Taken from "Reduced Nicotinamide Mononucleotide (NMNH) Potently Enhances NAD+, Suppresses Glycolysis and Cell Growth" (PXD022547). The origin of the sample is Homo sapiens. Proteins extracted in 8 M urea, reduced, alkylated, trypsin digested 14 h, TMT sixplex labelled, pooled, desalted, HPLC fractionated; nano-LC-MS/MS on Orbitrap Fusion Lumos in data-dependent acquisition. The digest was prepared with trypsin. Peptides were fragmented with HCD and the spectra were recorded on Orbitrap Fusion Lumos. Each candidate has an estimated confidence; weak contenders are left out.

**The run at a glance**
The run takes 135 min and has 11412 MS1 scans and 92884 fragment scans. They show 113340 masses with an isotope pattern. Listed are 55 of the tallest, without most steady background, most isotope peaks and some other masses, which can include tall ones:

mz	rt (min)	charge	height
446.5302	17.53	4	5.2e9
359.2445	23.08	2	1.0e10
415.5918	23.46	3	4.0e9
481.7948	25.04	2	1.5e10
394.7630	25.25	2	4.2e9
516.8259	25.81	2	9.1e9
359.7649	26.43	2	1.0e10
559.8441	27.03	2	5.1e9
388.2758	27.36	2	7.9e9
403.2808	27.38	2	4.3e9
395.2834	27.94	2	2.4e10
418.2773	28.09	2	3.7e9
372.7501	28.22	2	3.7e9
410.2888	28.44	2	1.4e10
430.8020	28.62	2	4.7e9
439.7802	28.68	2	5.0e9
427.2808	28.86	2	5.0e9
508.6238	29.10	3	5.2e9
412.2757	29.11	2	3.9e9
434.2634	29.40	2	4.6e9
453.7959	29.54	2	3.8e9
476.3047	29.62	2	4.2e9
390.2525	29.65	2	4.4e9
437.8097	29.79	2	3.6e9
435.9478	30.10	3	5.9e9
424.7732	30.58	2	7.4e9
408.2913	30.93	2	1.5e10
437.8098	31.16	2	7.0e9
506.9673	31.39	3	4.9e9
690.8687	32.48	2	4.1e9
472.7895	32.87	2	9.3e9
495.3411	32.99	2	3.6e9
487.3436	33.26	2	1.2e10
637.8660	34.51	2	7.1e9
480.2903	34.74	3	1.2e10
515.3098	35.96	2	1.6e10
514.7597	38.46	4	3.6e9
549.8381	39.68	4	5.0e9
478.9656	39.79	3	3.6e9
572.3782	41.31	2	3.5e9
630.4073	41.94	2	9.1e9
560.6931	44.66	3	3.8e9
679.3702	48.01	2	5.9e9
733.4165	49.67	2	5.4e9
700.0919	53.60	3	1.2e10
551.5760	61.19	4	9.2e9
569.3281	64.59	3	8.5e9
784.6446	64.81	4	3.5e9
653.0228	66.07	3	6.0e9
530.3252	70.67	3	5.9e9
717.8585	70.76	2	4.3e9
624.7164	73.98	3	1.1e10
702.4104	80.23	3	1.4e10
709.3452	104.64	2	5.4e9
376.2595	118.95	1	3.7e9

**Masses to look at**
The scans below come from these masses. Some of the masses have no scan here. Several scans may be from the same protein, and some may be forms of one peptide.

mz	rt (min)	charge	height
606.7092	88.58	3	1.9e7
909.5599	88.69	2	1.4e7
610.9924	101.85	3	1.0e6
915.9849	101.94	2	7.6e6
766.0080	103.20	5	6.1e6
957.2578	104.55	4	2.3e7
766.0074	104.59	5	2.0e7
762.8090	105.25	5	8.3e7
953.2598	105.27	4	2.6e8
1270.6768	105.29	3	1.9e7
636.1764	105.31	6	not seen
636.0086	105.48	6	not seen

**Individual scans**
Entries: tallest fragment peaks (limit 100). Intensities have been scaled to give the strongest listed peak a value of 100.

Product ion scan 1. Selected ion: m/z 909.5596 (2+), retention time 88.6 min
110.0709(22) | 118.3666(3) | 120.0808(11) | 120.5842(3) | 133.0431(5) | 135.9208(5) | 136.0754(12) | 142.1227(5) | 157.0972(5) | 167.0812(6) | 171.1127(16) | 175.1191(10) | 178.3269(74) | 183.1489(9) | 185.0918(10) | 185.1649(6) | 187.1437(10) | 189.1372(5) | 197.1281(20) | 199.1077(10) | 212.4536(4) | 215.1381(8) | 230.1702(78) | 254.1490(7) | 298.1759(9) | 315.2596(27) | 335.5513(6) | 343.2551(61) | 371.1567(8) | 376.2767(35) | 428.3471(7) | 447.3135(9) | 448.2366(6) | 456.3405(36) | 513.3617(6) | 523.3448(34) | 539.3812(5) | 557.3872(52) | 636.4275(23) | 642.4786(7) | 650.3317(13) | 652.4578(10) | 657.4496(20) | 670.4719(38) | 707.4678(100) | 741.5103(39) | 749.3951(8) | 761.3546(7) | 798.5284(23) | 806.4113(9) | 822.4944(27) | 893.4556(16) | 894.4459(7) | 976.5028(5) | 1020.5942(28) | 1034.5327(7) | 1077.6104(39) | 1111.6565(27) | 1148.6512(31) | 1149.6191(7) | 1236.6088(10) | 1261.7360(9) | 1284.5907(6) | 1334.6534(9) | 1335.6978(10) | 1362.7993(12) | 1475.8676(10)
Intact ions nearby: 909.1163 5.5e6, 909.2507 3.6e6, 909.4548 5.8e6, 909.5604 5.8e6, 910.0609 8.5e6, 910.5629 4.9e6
What each peak is: imm. F at 120.08, int. PT-CO at 171.11, int. IT-CO at 187.14, int. IT-H2O at 197.13, int. PT at 199.11, int. IT at 215.14, cleaved tag at 230.17, a1 at 315.26, b1 at 343.26, int. GPTN[Deamidated] at 371.16, y1 at 376.28, a2 at 428.35, b2 at 456.34, y2 at 523.34, b3-H2O at 539.38, b3 at 557.39, y3 at 636.43, a4 at 642.48, b4-H2O at 652.46, b4 at 670.47, y4 at 707.47, b5 at 741.51, b6 at 798.53, y5 at 822.49, y7 at 1020.59, y8 at 1077.61, b9 at 1111.66, y9 at 1148.65, y10 at 1261.74, y12 at 1475.87
Putative IDs:
1) [TMT6plex]-IITLAGPTN[Deamidated]AIFK[TMT6plex] (0.99)
Source protein: Poly(rC)-binding protein 2 (PCBP2, Q15366)

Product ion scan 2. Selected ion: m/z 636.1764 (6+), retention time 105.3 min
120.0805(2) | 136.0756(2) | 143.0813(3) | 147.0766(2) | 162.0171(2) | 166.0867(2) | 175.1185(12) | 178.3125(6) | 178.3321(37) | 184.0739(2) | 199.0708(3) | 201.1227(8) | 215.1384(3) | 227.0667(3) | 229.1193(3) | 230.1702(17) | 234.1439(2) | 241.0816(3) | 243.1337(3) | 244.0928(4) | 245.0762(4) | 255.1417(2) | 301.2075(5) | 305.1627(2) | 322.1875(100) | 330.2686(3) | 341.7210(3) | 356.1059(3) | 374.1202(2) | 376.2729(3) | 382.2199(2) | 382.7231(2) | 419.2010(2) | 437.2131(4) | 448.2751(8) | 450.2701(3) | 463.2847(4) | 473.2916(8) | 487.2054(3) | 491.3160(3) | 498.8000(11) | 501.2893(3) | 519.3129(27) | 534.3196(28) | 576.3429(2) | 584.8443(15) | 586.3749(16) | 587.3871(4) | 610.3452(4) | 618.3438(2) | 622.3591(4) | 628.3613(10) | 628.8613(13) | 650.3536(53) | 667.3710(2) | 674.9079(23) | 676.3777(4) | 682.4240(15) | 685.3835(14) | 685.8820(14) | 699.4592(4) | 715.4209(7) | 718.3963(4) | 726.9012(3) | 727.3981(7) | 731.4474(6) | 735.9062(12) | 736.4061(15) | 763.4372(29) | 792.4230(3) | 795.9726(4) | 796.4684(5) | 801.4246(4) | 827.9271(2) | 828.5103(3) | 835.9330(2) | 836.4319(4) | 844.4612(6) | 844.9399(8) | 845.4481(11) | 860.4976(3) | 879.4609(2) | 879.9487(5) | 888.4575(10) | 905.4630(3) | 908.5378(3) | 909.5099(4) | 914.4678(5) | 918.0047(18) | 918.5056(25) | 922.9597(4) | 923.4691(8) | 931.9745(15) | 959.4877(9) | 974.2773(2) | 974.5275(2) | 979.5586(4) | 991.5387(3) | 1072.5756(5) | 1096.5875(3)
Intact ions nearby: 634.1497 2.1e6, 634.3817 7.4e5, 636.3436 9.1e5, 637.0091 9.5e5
What each peak is: imm. F at 120.08, int. AA at 143.08, y1 at 175.12, int. IS at 201.12, int. TL at 215.14, int. ED-H2O at 227.07, int. ID at 229.12, cleaved tag at 230.17, int. LE at 243.13, int. ED at 245.08, b1 at 301.21, int. EED-H2O at 356.11, int. EED at 374.12, b2 at 448.28, y8^2 at 463.28, int. DK[TMT6plex] at 473.29, int. LEED at 487.21, a3 at 491.32, y9^2 at 498.80, b3 at 519.31, y10^2 at 534.32, y11^2 at 584.84, int. IDK[TMT6plex] at 586.37, a4 at 622.36, y12^2 at 628.36, y12^2 isotope at 628.86, b4 at 650.35, b8^2 at 674.91, y13-H2O^2 at 676.38, y6 at 682.42, y13^2 at 685.38, y13^2 isotope at 685.88, int. IIDK[TMT6plex] at 699.46, int. DK[TMT6plex]LE at 715.42, y14-H2O^2 at 726.90, y14-NH3^2 at 727.40, b9^2 at 731.45, y14^2 at 735.91, y14^2 isotope at 736.41, b5 at 763.44, y15-H2O^2 at 792.42, b10^2 at 795.97, b10^2 isotope at 796.47, y15^2 at 801.42, y16-H2O^2 at 835.93, y16-NH3^2 at 836.43, y16^2 at 844.94, y16^2 isotope at 845.45, b11^2 at 860.50, y17-H2O^2 at 879.46, y17-NH3^2 at 879.95, y17^2 at 888.46, y8-NH3 at 908.54, b12^2 at 918.00, b12^2 isotope at 918.51, y18-H2O^2 at 922.96, y18-NH3^2 at 923.47, y18^2 at 931.97, y9-NH3 at 979.56, b7 at 991.54, b16-NH3^2 at 1096.59
Putative IDs:
1) [TMT6plex]-AFAMIIDK[TMT6plex]LEEDISSSMTNSTAASRPPVTLR picked at isotope +2 (0.99)
Source protein: Poly(rC)-binding protein 2 (PCBP2, Q15366)

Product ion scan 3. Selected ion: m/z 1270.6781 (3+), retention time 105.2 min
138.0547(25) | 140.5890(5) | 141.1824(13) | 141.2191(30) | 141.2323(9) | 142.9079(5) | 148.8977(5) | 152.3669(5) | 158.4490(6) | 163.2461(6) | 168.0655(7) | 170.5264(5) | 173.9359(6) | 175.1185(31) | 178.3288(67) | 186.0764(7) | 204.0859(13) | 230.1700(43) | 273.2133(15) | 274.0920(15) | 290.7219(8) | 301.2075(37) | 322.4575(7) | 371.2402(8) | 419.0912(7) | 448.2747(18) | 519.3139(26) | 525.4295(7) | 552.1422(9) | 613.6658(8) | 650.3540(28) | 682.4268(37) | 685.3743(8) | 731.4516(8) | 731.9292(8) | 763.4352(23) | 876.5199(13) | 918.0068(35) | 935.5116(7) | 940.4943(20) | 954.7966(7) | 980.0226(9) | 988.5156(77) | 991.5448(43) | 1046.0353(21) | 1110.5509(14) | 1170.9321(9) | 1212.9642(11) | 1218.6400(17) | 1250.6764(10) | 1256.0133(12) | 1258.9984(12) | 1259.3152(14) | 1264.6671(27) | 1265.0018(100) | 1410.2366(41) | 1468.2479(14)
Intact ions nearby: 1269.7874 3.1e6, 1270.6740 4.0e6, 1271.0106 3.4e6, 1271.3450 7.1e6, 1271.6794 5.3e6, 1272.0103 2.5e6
What each peak is: y1 at 175.12, cleaved tag at 230.17, a1 at 273.21, b1 at 301.21, y3-H2O at 371.24, b2 at 448.27, b3 at 519.31, b4 at 650.35, y6 at 682.43, y13^2 at 685.37, b9^2 at 731.45, b5 at 763.44, b6 at 876.52, b12^2 at 918.01, y19^2 at 988.52, b7 at 991.54, y20^2 at 1046.04, y21^2 at 1110.55, precursor-H2O^3 at 1264.67, precursor-NH3^3 at 1265.00, y24^2 at 1410.24
Putative IDs:
1) [TMT6plex]-AFAMIIDK[TMT6plex]LEEDISSSMTNSTAASRPPVTLR (0.90)
Source protein: Poly(rC)-binding protein 2 (PCBP2, Q15366)

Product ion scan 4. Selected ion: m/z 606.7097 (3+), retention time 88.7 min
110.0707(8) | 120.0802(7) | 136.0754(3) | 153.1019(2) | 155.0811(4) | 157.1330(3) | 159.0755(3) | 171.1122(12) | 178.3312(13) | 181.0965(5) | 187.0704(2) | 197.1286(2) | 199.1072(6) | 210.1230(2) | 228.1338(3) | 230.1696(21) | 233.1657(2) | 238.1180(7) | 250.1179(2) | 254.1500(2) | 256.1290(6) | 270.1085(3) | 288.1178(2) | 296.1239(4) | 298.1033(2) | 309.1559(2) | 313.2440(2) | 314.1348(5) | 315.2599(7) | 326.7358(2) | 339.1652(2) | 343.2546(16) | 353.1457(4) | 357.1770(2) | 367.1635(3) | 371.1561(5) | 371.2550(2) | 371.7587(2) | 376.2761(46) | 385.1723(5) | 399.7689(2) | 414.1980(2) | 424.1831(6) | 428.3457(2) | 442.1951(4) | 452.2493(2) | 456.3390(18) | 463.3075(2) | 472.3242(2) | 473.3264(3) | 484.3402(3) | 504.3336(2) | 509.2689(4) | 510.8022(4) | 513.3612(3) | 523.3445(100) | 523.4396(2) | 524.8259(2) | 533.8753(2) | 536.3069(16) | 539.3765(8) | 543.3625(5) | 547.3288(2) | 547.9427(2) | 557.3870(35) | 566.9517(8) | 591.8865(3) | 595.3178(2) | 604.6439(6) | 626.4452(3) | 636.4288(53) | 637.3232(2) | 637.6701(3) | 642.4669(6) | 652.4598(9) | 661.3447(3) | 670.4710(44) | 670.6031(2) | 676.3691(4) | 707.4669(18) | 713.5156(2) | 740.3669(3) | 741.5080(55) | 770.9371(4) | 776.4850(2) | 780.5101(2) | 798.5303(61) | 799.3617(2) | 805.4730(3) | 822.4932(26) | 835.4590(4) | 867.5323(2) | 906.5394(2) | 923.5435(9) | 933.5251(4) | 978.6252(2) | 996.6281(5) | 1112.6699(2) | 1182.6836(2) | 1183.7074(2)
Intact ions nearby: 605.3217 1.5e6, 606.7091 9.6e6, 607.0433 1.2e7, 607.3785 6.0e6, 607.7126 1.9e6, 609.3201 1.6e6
The same neutral mass as scan 1, at another charge and at about the same time. Recurring here: scan 1's b4, b5, b6, y1, y2, y3, y4 and y5.
What each peak is: imm. F at 120.08, int. GP at 155.08, int. N[Deamidated]A-CO at 159.08, int. PT-CO at 171.11, int. PT-H2O at 181.10, int. N[Deamidated]A at 187.07, int. PT at 199.11, cleaved tag at 230.17, int. GPT-H2O at 238.12, int. GPT at 256.13, int. TN[Deamidated]A-H2O at 270.11, int. TN[Deamidated]A at 288.12, int. PTN[Deamidated]-H2O at 296.12, int. PTN[Deamidated] at 314.13, a1 at 315.26, b1 at 343.25, int. GPTN[Deamidated] at 371.16, y1 at 376.28, int. PTN[Deamidated]A at 385.17, a2 at 428.35, b2 at 456.34, y7^2 at 510.80, y2 at 523.34, b3-H2O at 539.38, b3 at 557.39, y3 at 636.43, b4-H2O at 652.46, b4 at 670.47, y4 at 707.47, a5 at 713.52, b5 at 741.51, b6 at 798.53, y5-NH3 at 805.47, y5 at 822.49, y6 at 923.54, b8-H2O at 978.63, b8 at 996.63, b10 at 1182.68
Putative IDs:
1) [TMT6plex]-IITLAGPTN[Deamidated]AIFK[TMT6plex] (0.99)
Source protein: Poly(rC)-binding protein 2 (PCBP2, Q15366)

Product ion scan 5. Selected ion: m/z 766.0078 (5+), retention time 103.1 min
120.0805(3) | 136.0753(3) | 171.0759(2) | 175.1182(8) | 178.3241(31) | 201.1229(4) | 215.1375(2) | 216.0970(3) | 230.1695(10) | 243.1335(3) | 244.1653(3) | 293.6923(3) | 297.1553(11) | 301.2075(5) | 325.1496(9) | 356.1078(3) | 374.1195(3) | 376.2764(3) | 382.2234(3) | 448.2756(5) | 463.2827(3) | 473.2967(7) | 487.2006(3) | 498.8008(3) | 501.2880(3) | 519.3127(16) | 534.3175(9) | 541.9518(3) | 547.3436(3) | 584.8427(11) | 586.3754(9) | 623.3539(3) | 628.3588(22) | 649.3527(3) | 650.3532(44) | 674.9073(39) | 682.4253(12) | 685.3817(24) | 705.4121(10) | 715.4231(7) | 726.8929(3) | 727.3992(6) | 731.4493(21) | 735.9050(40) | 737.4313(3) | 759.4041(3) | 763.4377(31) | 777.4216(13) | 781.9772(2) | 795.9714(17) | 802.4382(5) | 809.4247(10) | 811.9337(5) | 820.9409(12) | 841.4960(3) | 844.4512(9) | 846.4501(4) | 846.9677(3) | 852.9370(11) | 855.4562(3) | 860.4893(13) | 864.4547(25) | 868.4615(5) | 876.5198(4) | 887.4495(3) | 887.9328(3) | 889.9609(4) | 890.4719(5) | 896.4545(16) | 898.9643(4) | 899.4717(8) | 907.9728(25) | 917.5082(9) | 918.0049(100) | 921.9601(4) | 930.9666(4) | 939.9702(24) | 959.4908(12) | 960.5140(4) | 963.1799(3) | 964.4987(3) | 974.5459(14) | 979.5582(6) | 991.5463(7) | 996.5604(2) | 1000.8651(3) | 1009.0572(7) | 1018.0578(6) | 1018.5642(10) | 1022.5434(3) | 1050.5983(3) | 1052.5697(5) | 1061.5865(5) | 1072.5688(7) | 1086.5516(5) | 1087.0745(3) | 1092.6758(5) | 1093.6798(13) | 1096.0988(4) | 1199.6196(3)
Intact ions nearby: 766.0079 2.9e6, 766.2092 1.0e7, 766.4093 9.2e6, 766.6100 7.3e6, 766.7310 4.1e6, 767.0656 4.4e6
Against scan 3, this peptide measures about 15.99 Da heavier. Recurring here: scan 3's b5, b6, b7, b9^2, b12^2, y1, y6 and y13^2.
What each peak is: imm. F at 120.08, y1 at 175.12, int. IS at 201.12, int. TL at 215.14, int. TN at 216.10, cleaved tag at 230.17, int. LE at 243.13, b1 at 301.21, int. EED-H2O at 356.11, int. EED at 374.12, b2 at 448.28, y8^2 at 463.28, int. LEED at 487.20, y9^2 at 498.80, b3 at 519.31, y10^2 at 534.32, y11^2 at 584.84, int. IDK[TMT6plex] at 586.38, y12^2 at 628.36, b4 at 650.35, b8^2 at 674.91, y6 at 682.43, y13^2 at 685.38, int. DK[TMT6plex]LE at 715.42, y14-H2O^2 at 726.89, b9^2 at 731.45, y14^2 at 735.91, b5 at 763.44, y15-CH4SO^2 at 777.42, b10^2 at 795.97, y15^2 at 809.42, y16-CH4SO^2 at 820.94, y16^2 at 852.94, b11^2 at 860.49, y17-CH4SO^2 at 864.45, b6 at 876.52, y17-H2O^2 at 887.45, y17-NH3^2 at 887.93, y17^2 at 896.45, y18-CH4SO^2 at 907.97, b12^2 at 918.00, y18-H2O^2 at 930.97, y18^2 at 939.97, b13^2 at 974.55, b7 at 991.55, b14-H2O^2 at 1009.06, b14^2 at 1018.06, b14^2 isotope at 1018.56, y10-NH3 at 1050.60, b15-H2O^2 at 1052.57, b15^2 at 1061.59, b16-H2O^2 at 1096.10
Putative IDs:
1) [TMT6plex]-AFAMIIDK[TMT6plex]LEEDISSSM[Oxidation]TNSTAASRPPVTLR (0.99)
Source protein: Poly(rC)-binding protein 2 (PCBP2, Q15366)

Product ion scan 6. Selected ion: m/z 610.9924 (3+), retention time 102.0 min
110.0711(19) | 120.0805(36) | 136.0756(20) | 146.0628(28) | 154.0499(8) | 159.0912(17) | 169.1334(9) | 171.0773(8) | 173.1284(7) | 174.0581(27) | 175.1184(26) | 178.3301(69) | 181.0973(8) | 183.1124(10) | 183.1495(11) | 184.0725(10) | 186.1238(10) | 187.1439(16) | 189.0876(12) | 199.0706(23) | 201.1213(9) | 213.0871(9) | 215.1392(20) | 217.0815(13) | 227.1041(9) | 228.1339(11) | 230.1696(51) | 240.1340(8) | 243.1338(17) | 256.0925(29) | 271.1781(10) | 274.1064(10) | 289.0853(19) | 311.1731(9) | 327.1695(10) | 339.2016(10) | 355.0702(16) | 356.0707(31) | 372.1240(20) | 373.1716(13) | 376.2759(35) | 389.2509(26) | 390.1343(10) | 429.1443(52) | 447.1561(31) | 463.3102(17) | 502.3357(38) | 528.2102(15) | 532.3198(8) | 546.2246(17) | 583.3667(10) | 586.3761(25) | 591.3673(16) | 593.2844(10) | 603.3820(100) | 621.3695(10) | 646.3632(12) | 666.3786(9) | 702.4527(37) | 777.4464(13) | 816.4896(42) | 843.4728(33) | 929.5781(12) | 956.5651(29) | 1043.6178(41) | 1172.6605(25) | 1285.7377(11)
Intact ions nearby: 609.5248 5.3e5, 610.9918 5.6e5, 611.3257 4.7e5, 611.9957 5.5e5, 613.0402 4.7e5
What each peak is: a1 at 146.06, int. VT-CO at 173.13, b1 at 174.06, y1 at 175.12, int. VT-H2O at 183.11, y3-H2O^2 at 186.12, int. TL-CO at 187.14, int. DT-CO at 189.09, int. DT-H2O at 199.07, int. VT at 201.12, int. TL at 215.14, int. DT at 217.08, int. LN at 228.13, int. IE at 243.13, y2-NH3 at 271.18, b2 at 289.09, b3-H2O at 372.12, int. DTGV at 373.17, y3 at 389.25, b3 at 390.13, b4-H2O at 429.14, b4 at 447.16, y4 at 502.34, b5-H2O at 528.21, b5 at 546.22, y5 at 603.38, y6 at 702.45, y7 at 816.49, y8 at 929.58, y10 at 1043.62, y11 at 1172.66, y12 at 1285.74
Putative IDs:
1) [Acetyl]-MDTGVIEGGLNVTLTIR (0.99)
Source protein: Poly(rC)-binding protein 2 (PCBP2, Q15366)

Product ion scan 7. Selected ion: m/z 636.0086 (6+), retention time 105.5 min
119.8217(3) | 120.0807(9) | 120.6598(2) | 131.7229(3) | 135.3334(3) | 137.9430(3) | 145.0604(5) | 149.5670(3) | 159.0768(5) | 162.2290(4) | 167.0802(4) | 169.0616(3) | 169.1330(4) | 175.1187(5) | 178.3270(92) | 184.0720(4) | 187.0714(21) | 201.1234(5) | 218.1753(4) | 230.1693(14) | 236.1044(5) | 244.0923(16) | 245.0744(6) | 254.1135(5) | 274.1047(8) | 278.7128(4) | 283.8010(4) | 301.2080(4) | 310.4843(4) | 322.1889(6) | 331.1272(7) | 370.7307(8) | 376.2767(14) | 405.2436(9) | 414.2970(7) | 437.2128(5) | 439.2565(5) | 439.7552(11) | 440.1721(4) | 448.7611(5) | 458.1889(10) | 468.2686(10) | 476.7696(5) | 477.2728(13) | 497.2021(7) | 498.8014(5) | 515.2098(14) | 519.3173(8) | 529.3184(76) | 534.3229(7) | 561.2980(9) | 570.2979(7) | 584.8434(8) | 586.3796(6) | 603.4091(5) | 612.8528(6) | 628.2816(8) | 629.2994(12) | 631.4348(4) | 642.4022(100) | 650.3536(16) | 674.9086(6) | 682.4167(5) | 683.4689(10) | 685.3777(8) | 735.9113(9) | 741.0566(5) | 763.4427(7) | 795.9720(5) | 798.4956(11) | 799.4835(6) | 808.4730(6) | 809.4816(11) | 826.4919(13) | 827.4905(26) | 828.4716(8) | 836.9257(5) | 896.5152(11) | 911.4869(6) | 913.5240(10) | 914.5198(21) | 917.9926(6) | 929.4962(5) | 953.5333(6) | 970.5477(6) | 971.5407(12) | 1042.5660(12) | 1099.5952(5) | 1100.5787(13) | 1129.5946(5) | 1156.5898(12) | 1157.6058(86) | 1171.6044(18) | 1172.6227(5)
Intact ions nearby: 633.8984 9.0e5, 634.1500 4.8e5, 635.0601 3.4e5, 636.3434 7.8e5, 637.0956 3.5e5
What each peak is: imm. F at 120.08, y1 at 175.12, cleaved tag at 230.17, b1 at 301.21, y9^2 at 498.80, b3 at 519.32, y10^2 at 534.32, y29^6 at 561.30, y11^2 at 584.84, b4 at 650.35, b8^2 at 674.91, y6 at 682.42, y13^2 at 685.38, y14^2 at 735.91, b5 at 763.44, b10^2 at 795.97, b12^2 at 917.99
Putative IDs:
1) [TMT6plex]-AFAMIIDK[TMT6plex]LEEDISSSMTNSTAASRPPVTLR picked at isotope +1 (0.90)
Source protein: Poly(rC)-binding protein 2 (PCBP2, Q15366)

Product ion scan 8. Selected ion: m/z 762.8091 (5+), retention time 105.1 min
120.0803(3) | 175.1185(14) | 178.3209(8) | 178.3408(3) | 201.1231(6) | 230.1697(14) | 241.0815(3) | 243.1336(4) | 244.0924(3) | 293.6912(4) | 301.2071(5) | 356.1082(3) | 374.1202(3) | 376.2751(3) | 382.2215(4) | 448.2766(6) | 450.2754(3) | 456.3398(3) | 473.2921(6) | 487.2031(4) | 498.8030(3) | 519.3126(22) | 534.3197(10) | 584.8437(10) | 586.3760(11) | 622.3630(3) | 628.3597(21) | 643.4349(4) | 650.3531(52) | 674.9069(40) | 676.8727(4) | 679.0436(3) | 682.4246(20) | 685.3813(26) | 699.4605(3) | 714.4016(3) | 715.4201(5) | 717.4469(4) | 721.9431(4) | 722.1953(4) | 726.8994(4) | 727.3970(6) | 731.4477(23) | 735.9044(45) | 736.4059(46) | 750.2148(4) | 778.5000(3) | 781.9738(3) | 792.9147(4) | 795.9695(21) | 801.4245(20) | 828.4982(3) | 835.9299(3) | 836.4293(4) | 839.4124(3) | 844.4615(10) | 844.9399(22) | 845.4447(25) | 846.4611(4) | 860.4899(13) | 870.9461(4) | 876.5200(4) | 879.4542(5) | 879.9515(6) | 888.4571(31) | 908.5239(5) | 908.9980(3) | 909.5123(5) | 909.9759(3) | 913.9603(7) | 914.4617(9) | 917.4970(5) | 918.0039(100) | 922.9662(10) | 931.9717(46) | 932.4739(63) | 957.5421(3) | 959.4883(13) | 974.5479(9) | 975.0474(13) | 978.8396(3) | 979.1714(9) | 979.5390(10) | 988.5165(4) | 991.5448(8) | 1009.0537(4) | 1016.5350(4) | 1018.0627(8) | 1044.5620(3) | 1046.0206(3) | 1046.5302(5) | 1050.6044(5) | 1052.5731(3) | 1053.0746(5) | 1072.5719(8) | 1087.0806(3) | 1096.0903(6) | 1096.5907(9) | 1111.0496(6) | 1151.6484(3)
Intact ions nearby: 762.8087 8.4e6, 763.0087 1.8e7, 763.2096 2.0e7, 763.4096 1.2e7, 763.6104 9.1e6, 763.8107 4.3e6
Same neutral mass as scan 3, in a different charge state and at about the same time. The peaks in common include scan 3's b7, b9^2, b12^2, y1, y6, y13^2, y19^2 and y20^2.
What each peak is: imm. F at 120.08, y1 at 175.12, int. IS at 201.12, cleaved tag at 230.17, int. LE at 243.13, b1 at 301.21, int. EED-H2O at 356.11, int. EED at 374.12, b2 at 448.28, int. DK[TMT6plex] at 473.29, int. LEED at 487.20, y9^2 at 498.80, b3 at 519.31, y10^2 at 534.32, y11^2 at 584.84, int. IDK[TMT6plex] at 586.38, y12^2 at 628.36, b4 at 650.35, b8^2 at 674.91, y13-NH3^2 at 676.87, y6 at 682.42, y13^2 at 685.38, int. IIDK[TMT6plex] at 699.46, int. DK[TMT6plex]LE at 715.42, y14-H2O^2 at 726.90, y14-NH3^2 at 727.40, b9^2 at 731.45, y14^2 at 735.90, y14^2 isotope at 736.41, y15-NH3^2 at 792.91, b10^2 at 795.97, y15^2 at 801.42, y16-H2O^2 at 835.93, y16-NH3^2 at 836.43, y16^2 at 844.94, y16^2 isotope at 845.44, b11^2 at 860.49, b6 at 876.52, y17-H2O^2 at 879.45, y17-NH3^2 at 879.95, y17^2 at 888.46, y8-NH3 at 908.52, b12-H2O^2 at 909.00, b12^2 at 918.00, y18-H2O^2 at 922.97, y18^2 at 931.97, y18^2 isotope at 932.47, b13^2 at 974.55, b13^2 isotope at 975.05, y25^3 at 978.84, y25^3 isotope at 979.17, y19^2 at 988.52, b7 at 991.54, b14-H2O^2 at 1009.05, y26^3 at 1016.54, b14^2 at 1018.06, y20^2 at 1046.02, y20^2 isotope at 1046.53, y10-NH3 at 1050.60, b15-H2O^2 at 1052.57, b15-NH3^2 at 1053.07, b16-H2O^2 at 1096.09, b16-NH3^2 at 1096.59, y11-NH3 at 1151.65
Putative IDs:
1) [TMT6plex]-AFAMIIDK[TMT6plex]LEEDISSSMTNSTAASRPPVTLR (0.99)
Source protein: Poly(rC)-binding protein 2 (PCBP2, Q15366)

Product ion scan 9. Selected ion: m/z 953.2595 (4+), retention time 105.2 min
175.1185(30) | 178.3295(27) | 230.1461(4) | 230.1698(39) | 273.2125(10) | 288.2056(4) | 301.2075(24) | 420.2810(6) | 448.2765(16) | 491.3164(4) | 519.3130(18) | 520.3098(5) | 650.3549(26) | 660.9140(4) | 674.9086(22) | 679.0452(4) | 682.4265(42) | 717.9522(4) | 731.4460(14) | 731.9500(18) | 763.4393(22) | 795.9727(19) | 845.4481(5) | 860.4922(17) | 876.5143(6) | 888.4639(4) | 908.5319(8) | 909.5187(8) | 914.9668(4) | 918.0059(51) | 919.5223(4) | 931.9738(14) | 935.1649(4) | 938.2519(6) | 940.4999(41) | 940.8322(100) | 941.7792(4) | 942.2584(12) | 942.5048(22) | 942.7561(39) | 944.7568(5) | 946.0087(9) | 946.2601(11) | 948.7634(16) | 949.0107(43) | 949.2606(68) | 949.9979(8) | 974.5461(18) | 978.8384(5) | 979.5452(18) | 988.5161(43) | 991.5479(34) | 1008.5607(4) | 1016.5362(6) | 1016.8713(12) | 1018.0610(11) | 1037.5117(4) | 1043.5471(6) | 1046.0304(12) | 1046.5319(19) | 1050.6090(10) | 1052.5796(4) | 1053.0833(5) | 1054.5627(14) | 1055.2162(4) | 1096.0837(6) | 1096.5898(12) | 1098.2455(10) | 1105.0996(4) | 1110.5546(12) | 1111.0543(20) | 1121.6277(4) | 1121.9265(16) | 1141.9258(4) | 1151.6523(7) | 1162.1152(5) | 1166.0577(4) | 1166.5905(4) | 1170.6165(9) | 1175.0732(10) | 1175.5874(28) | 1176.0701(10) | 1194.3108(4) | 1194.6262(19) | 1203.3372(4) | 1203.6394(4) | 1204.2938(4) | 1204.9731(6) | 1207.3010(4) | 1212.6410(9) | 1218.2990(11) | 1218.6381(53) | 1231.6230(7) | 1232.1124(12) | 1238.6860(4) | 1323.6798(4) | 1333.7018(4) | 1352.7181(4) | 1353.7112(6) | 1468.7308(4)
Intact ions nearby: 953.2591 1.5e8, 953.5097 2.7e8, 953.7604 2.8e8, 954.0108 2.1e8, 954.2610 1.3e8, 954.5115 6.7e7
Same neutral mass as scan 8, at another charge and at about the same time. The peaks in common include that scan's y1, y6, y17^2, y18^2, y19^2, y20^2, y25^3 and y26^3.
What each peak is: y1 at 175.12, cleaved tag at 230.17, a1 at 273.21, y2 at 288.21, b1 at 301.21, a2 at 420.28, b2 at 448.28, a3 at 491.32, b3 at 519.31, b4 at 650.35, b8^2 at 674.91, y6 at 682.43, b9^2 at 731.45, b9^2 isotope at 731.95, b5 at 763.44, b10^2 at 795.97, b11^2 at 860.49, y17^2 at 888.46, y8-NH3 at 908.53, b12^2 at 918.01, y18^2 at 931.97, y24^3 at 940.50, y24^3 isotope at 940.83, precursor-H2O^4 at 948.76, precursor-NH3^4 at 949.01, precursor-NH3^4 isotope at 949.26, b13^2 at 974.55, y25^3 at 978.84, y19^2 at 988.52, b7 at 991.55, y26^3 at 1016.54, y26^3 isotope at 1016.87, b14^2 at 1018.06, y20-NH3^2 at 1037.51, b25^3 at 1043.55, y20^2 at 1046.03, y20^2 isotope at 1046.53, y10-NH3 at 1050.61, b15-H2O^2 at 1052.58, b15-H2O^2 isotope at 1053.08, b16-H2O^2 at 1096.08, b16-NH3^2 at 1096.59, b16^2 at 1105.10, y21^2 at 1110.55, y21^2 isotope at 1111.05, y11-NH3 at 1151.65, y22-H2O^2 at 1166.06, b17^2 at 1170.62, y22^2 at 1175.07, b30^3 at 1212.64, y23^2 at 1231.62, y12-NH3 at 1238.69, y13-NH3 at 1352.72
Putative IDs:
1) [TMT6plex]-AFAMIIDK[TMT6plex]LEEDISSSMTNSTAASRPPVTLR (0.99)
Source protein: Poly(rC)-binding protein 2 (PCBP2, Q15366)

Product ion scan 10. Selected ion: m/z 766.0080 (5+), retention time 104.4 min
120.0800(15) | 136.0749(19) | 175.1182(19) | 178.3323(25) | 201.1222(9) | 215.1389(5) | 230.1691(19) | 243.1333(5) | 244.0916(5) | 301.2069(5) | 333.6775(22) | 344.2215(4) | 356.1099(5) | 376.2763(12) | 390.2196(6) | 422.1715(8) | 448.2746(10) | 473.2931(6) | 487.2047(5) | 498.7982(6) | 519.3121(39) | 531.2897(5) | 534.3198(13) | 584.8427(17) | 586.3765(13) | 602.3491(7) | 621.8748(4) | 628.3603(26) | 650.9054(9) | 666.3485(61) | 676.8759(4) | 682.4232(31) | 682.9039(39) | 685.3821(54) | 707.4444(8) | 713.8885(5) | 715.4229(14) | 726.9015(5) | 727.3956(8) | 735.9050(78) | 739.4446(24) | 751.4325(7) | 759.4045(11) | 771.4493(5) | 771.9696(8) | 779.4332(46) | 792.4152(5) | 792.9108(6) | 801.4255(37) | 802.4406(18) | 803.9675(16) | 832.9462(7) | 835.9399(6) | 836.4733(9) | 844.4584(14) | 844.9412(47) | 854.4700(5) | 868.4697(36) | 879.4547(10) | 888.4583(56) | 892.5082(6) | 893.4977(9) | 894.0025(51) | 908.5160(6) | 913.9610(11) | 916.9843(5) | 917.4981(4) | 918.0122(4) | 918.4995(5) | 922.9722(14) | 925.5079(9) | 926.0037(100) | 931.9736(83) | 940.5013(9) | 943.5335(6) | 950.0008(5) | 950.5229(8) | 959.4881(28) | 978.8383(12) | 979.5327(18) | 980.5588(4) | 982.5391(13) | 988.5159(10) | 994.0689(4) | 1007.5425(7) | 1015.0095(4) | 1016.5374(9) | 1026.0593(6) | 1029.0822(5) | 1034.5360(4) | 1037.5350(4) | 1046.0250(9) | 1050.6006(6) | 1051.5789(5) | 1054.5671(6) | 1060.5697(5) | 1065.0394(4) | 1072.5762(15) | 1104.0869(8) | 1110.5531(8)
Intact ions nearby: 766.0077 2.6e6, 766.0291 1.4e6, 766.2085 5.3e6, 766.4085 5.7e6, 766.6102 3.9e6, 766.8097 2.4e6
The same precursor as scan 5. A modification may sit on another residue here, which would move the fragments between the two sites. Shared peaks include that scan's y1, y6, y9^2, y10^2, y11^2, y12^2, y13^2 and y14^2.
What each peak is: imm. F at 120.08, y1 at 175.12, int. IS at 201.12, int. TL at 215.14, cleaved tag at 230.17, int. LE at 243.13, b1 at 301.21, b2 at 448.27, int. DK[TMT6plex] at 473.29, int. LEED at 487.20, y9^2 at 498.80, b3 at 519.31, y10^2 at 534.32, y11^2 at 584.84, int. IDK[TMT6plex] at 586.38, b4-CH4SO at 602.35, y12^2 at 628.36, b4 at 666.35, y6 at 682.42, b8^2 at 682.90, y13^2 at 685.38, int. DK[TMT6plex]LE at 715.42, y14-H2O^2 at 726.90, y14-NH3^2 at 727.40, y14^2 at 735.91, b9^2 at 739.44, a5 at 751.43, b5 at 779.43, y15-H2O^2 at 792.42, y15-NH3^2 at 792.91, y15^2 at 801.43, b10^2 at 803.97, y16-H2O^2 at 835.94, y16^2 at 844.94, y17-H2O^2 at 879.45, y17^2 at 888.46, b6 at 892.51, y18-H2O^2 at 922.97, b12^2 at 926.00, y18^2 at 931.97, y24^3 at 940.50, y25^3 at 978.84, b13^2 at 982.54, y19^2 at 988.52, b7 at 1007.54, y26^3 at 1016.54, b14^2 at 1026.06, y20^2 at 1046.03, y10-NH3 at 1050.60, b15-H2O^2 at 1060.57, b16-H2O^2 at 1104.09, y21^2 at 1110.55
Putative IDs:
1) [TMT6plex]-AFAM[Oxidation]IIDK[TMT6plex]LEEDISSSMTNSTAASRPPVTLR (0.99)
Source protein: Poly(rC)-binding protein 2 (PCBP2, Q15366)

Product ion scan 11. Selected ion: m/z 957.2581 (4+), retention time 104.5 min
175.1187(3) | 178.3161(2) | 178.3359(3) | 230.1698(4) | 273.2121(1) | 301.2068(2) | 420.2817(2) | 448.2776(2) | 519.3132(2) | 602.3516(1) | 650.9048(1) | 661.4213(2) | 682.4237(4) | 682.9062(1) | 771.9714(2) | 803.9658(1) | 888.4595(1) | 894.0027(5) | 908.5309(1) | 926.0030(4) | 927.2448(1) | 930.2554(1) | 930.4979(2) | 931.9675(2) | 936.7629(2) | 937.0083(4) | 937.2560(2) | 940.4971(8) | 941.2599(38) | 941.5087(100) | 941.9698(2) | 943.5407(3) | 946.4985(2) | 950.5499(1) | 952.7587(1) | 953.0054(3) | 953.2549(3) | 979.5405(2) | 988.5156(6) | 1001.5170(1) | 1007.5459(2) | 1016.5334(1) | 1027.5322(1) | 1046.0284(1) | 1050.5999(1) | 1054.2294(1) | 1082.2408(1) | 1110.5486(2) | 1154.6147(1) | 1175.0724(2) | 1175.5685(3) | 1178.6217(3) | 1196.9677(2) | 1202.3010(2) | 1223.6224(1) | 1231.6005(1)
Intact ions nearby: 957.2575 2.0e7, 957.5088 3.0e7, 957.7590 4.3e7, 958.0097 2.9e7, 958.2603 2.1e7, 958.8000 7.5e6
Same neutral mass as scan 10, at another charge and at about the same time. Recurring here: scan 10's y6, y17^2, y18^2, y19^2, y20^2, y21^2, y24^3 and y26^3.
What each peak is: y1 at 175.12, cleaved tag at 230.17, a1 at 273.21, b1 at 301.21, a2 at 420.28, b2 at 448.28, b3 at 519.31, b4-CH4SO at 602.35, y6 at 682.42, b8^2 at 682.91, b10^2 at 803.97, y17^2 at 888.46, y8-NH3 at 908.53, b12^2 at 926.00, y18^2 at 931.97, y24^3 at 940.50, precursor-CH4SO^4 at 941.26, precursor-CH4SO^4 isotope at 941.51, b7-CH4SO at 943.54, precursor-H2O^4 at 952.76, precursor-NH3^4 at 953.01, precursor-NH3^4 isotope at 953.25, y19^2 at 988.52, b7 at 1007.55, y26^3 at 1016.53, y20^2 at 1046.03, y10-NH3 at 1050.60, y27^3 at 1054.23, y21^2 at 1110.55, y22^2 at 1175.07, y22^2 isotope at 1175.57, b17^2 at 1178.62, y23^2 at 1231.60
Putative IDs:
1) [TMT6plex]-AFAM[Oxidation]IIDK[TMT6plex]LEEDISSSMTNSTAASRPPVTLR (0.99)
Source protein: Poly(rC)-binding protein 2 (PCBP2, Q15366)

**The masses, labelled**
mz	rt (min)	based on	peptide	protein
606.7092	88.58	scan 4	[TMT6plex]-IITLAGPTN[Deamidated]AIFK[TMT6plex]	PCBP2
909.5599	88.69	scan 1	[TMT6plex]-IITLAGPTN[Deamidated]AIFK[TMT6plex]	PCBP2
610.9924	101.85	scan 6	[Acetyl]-MDTGVIEGGLNVTLTIR	PCBP2
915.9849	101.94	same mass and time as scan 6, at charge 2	[Acetyl]-MDTGVIEGGLNVTLTIR	PCBP2
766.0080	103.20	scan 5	[TMT6plex]-AFAMIIDK[TMT6plex]LEEDISSSM[Oxidation]TNSTAASRPPVTLR	PCBP2
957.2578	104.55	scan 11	[TMT6plex]-AFAM[Oxidation]IIDK[TMT6plex]LEEDISSSMTNSTAASRPPVTLR	PCBP2
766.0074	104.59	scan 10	[TMT6plex]-AFAM[Oxidation]IIDK[TMT6plex]LEEDISSSMTNSTAASRPPVTLR	PCBP2
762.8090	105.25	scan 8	[TMT6plex]-AFAMIIDK[TMT6plex]LEEDISSSMTNSTAASRPPVTLR	PCBP2
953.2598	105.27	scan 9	[TMT6plex]-AFAMIIDK[TMT6plex]LEEDISSSMTNSTAASRPPVTLR	PCBP2
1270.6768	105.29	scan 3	[TMT6plex]-AFAMIIDK[TMT6plex]LEEDISSSMTNSTAASRPPVTLR	PCBP2
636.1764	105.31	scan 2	[TMT6plex]-AFAMIIDK[TMT6plex]LEEDISSSMTNSTAASRPPVTLR picked at isotope +2	PCBP2
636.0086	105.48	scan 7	[TMT6plex]-AFAMIIDK[TMT6plex]LEEDISSSMTNSTAASRPPVTLR picked at isotope +1	PCBP2

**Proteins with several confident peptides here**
- Scans 1, 2, 3, 4, 5, 6, 7, 8, 9, 10 and 11: 3 peptides of Poly(rC)-binding protein 2 (PCBP2, Q15366). These scans cover residues 1-17 and 58-101 of its 365 residues.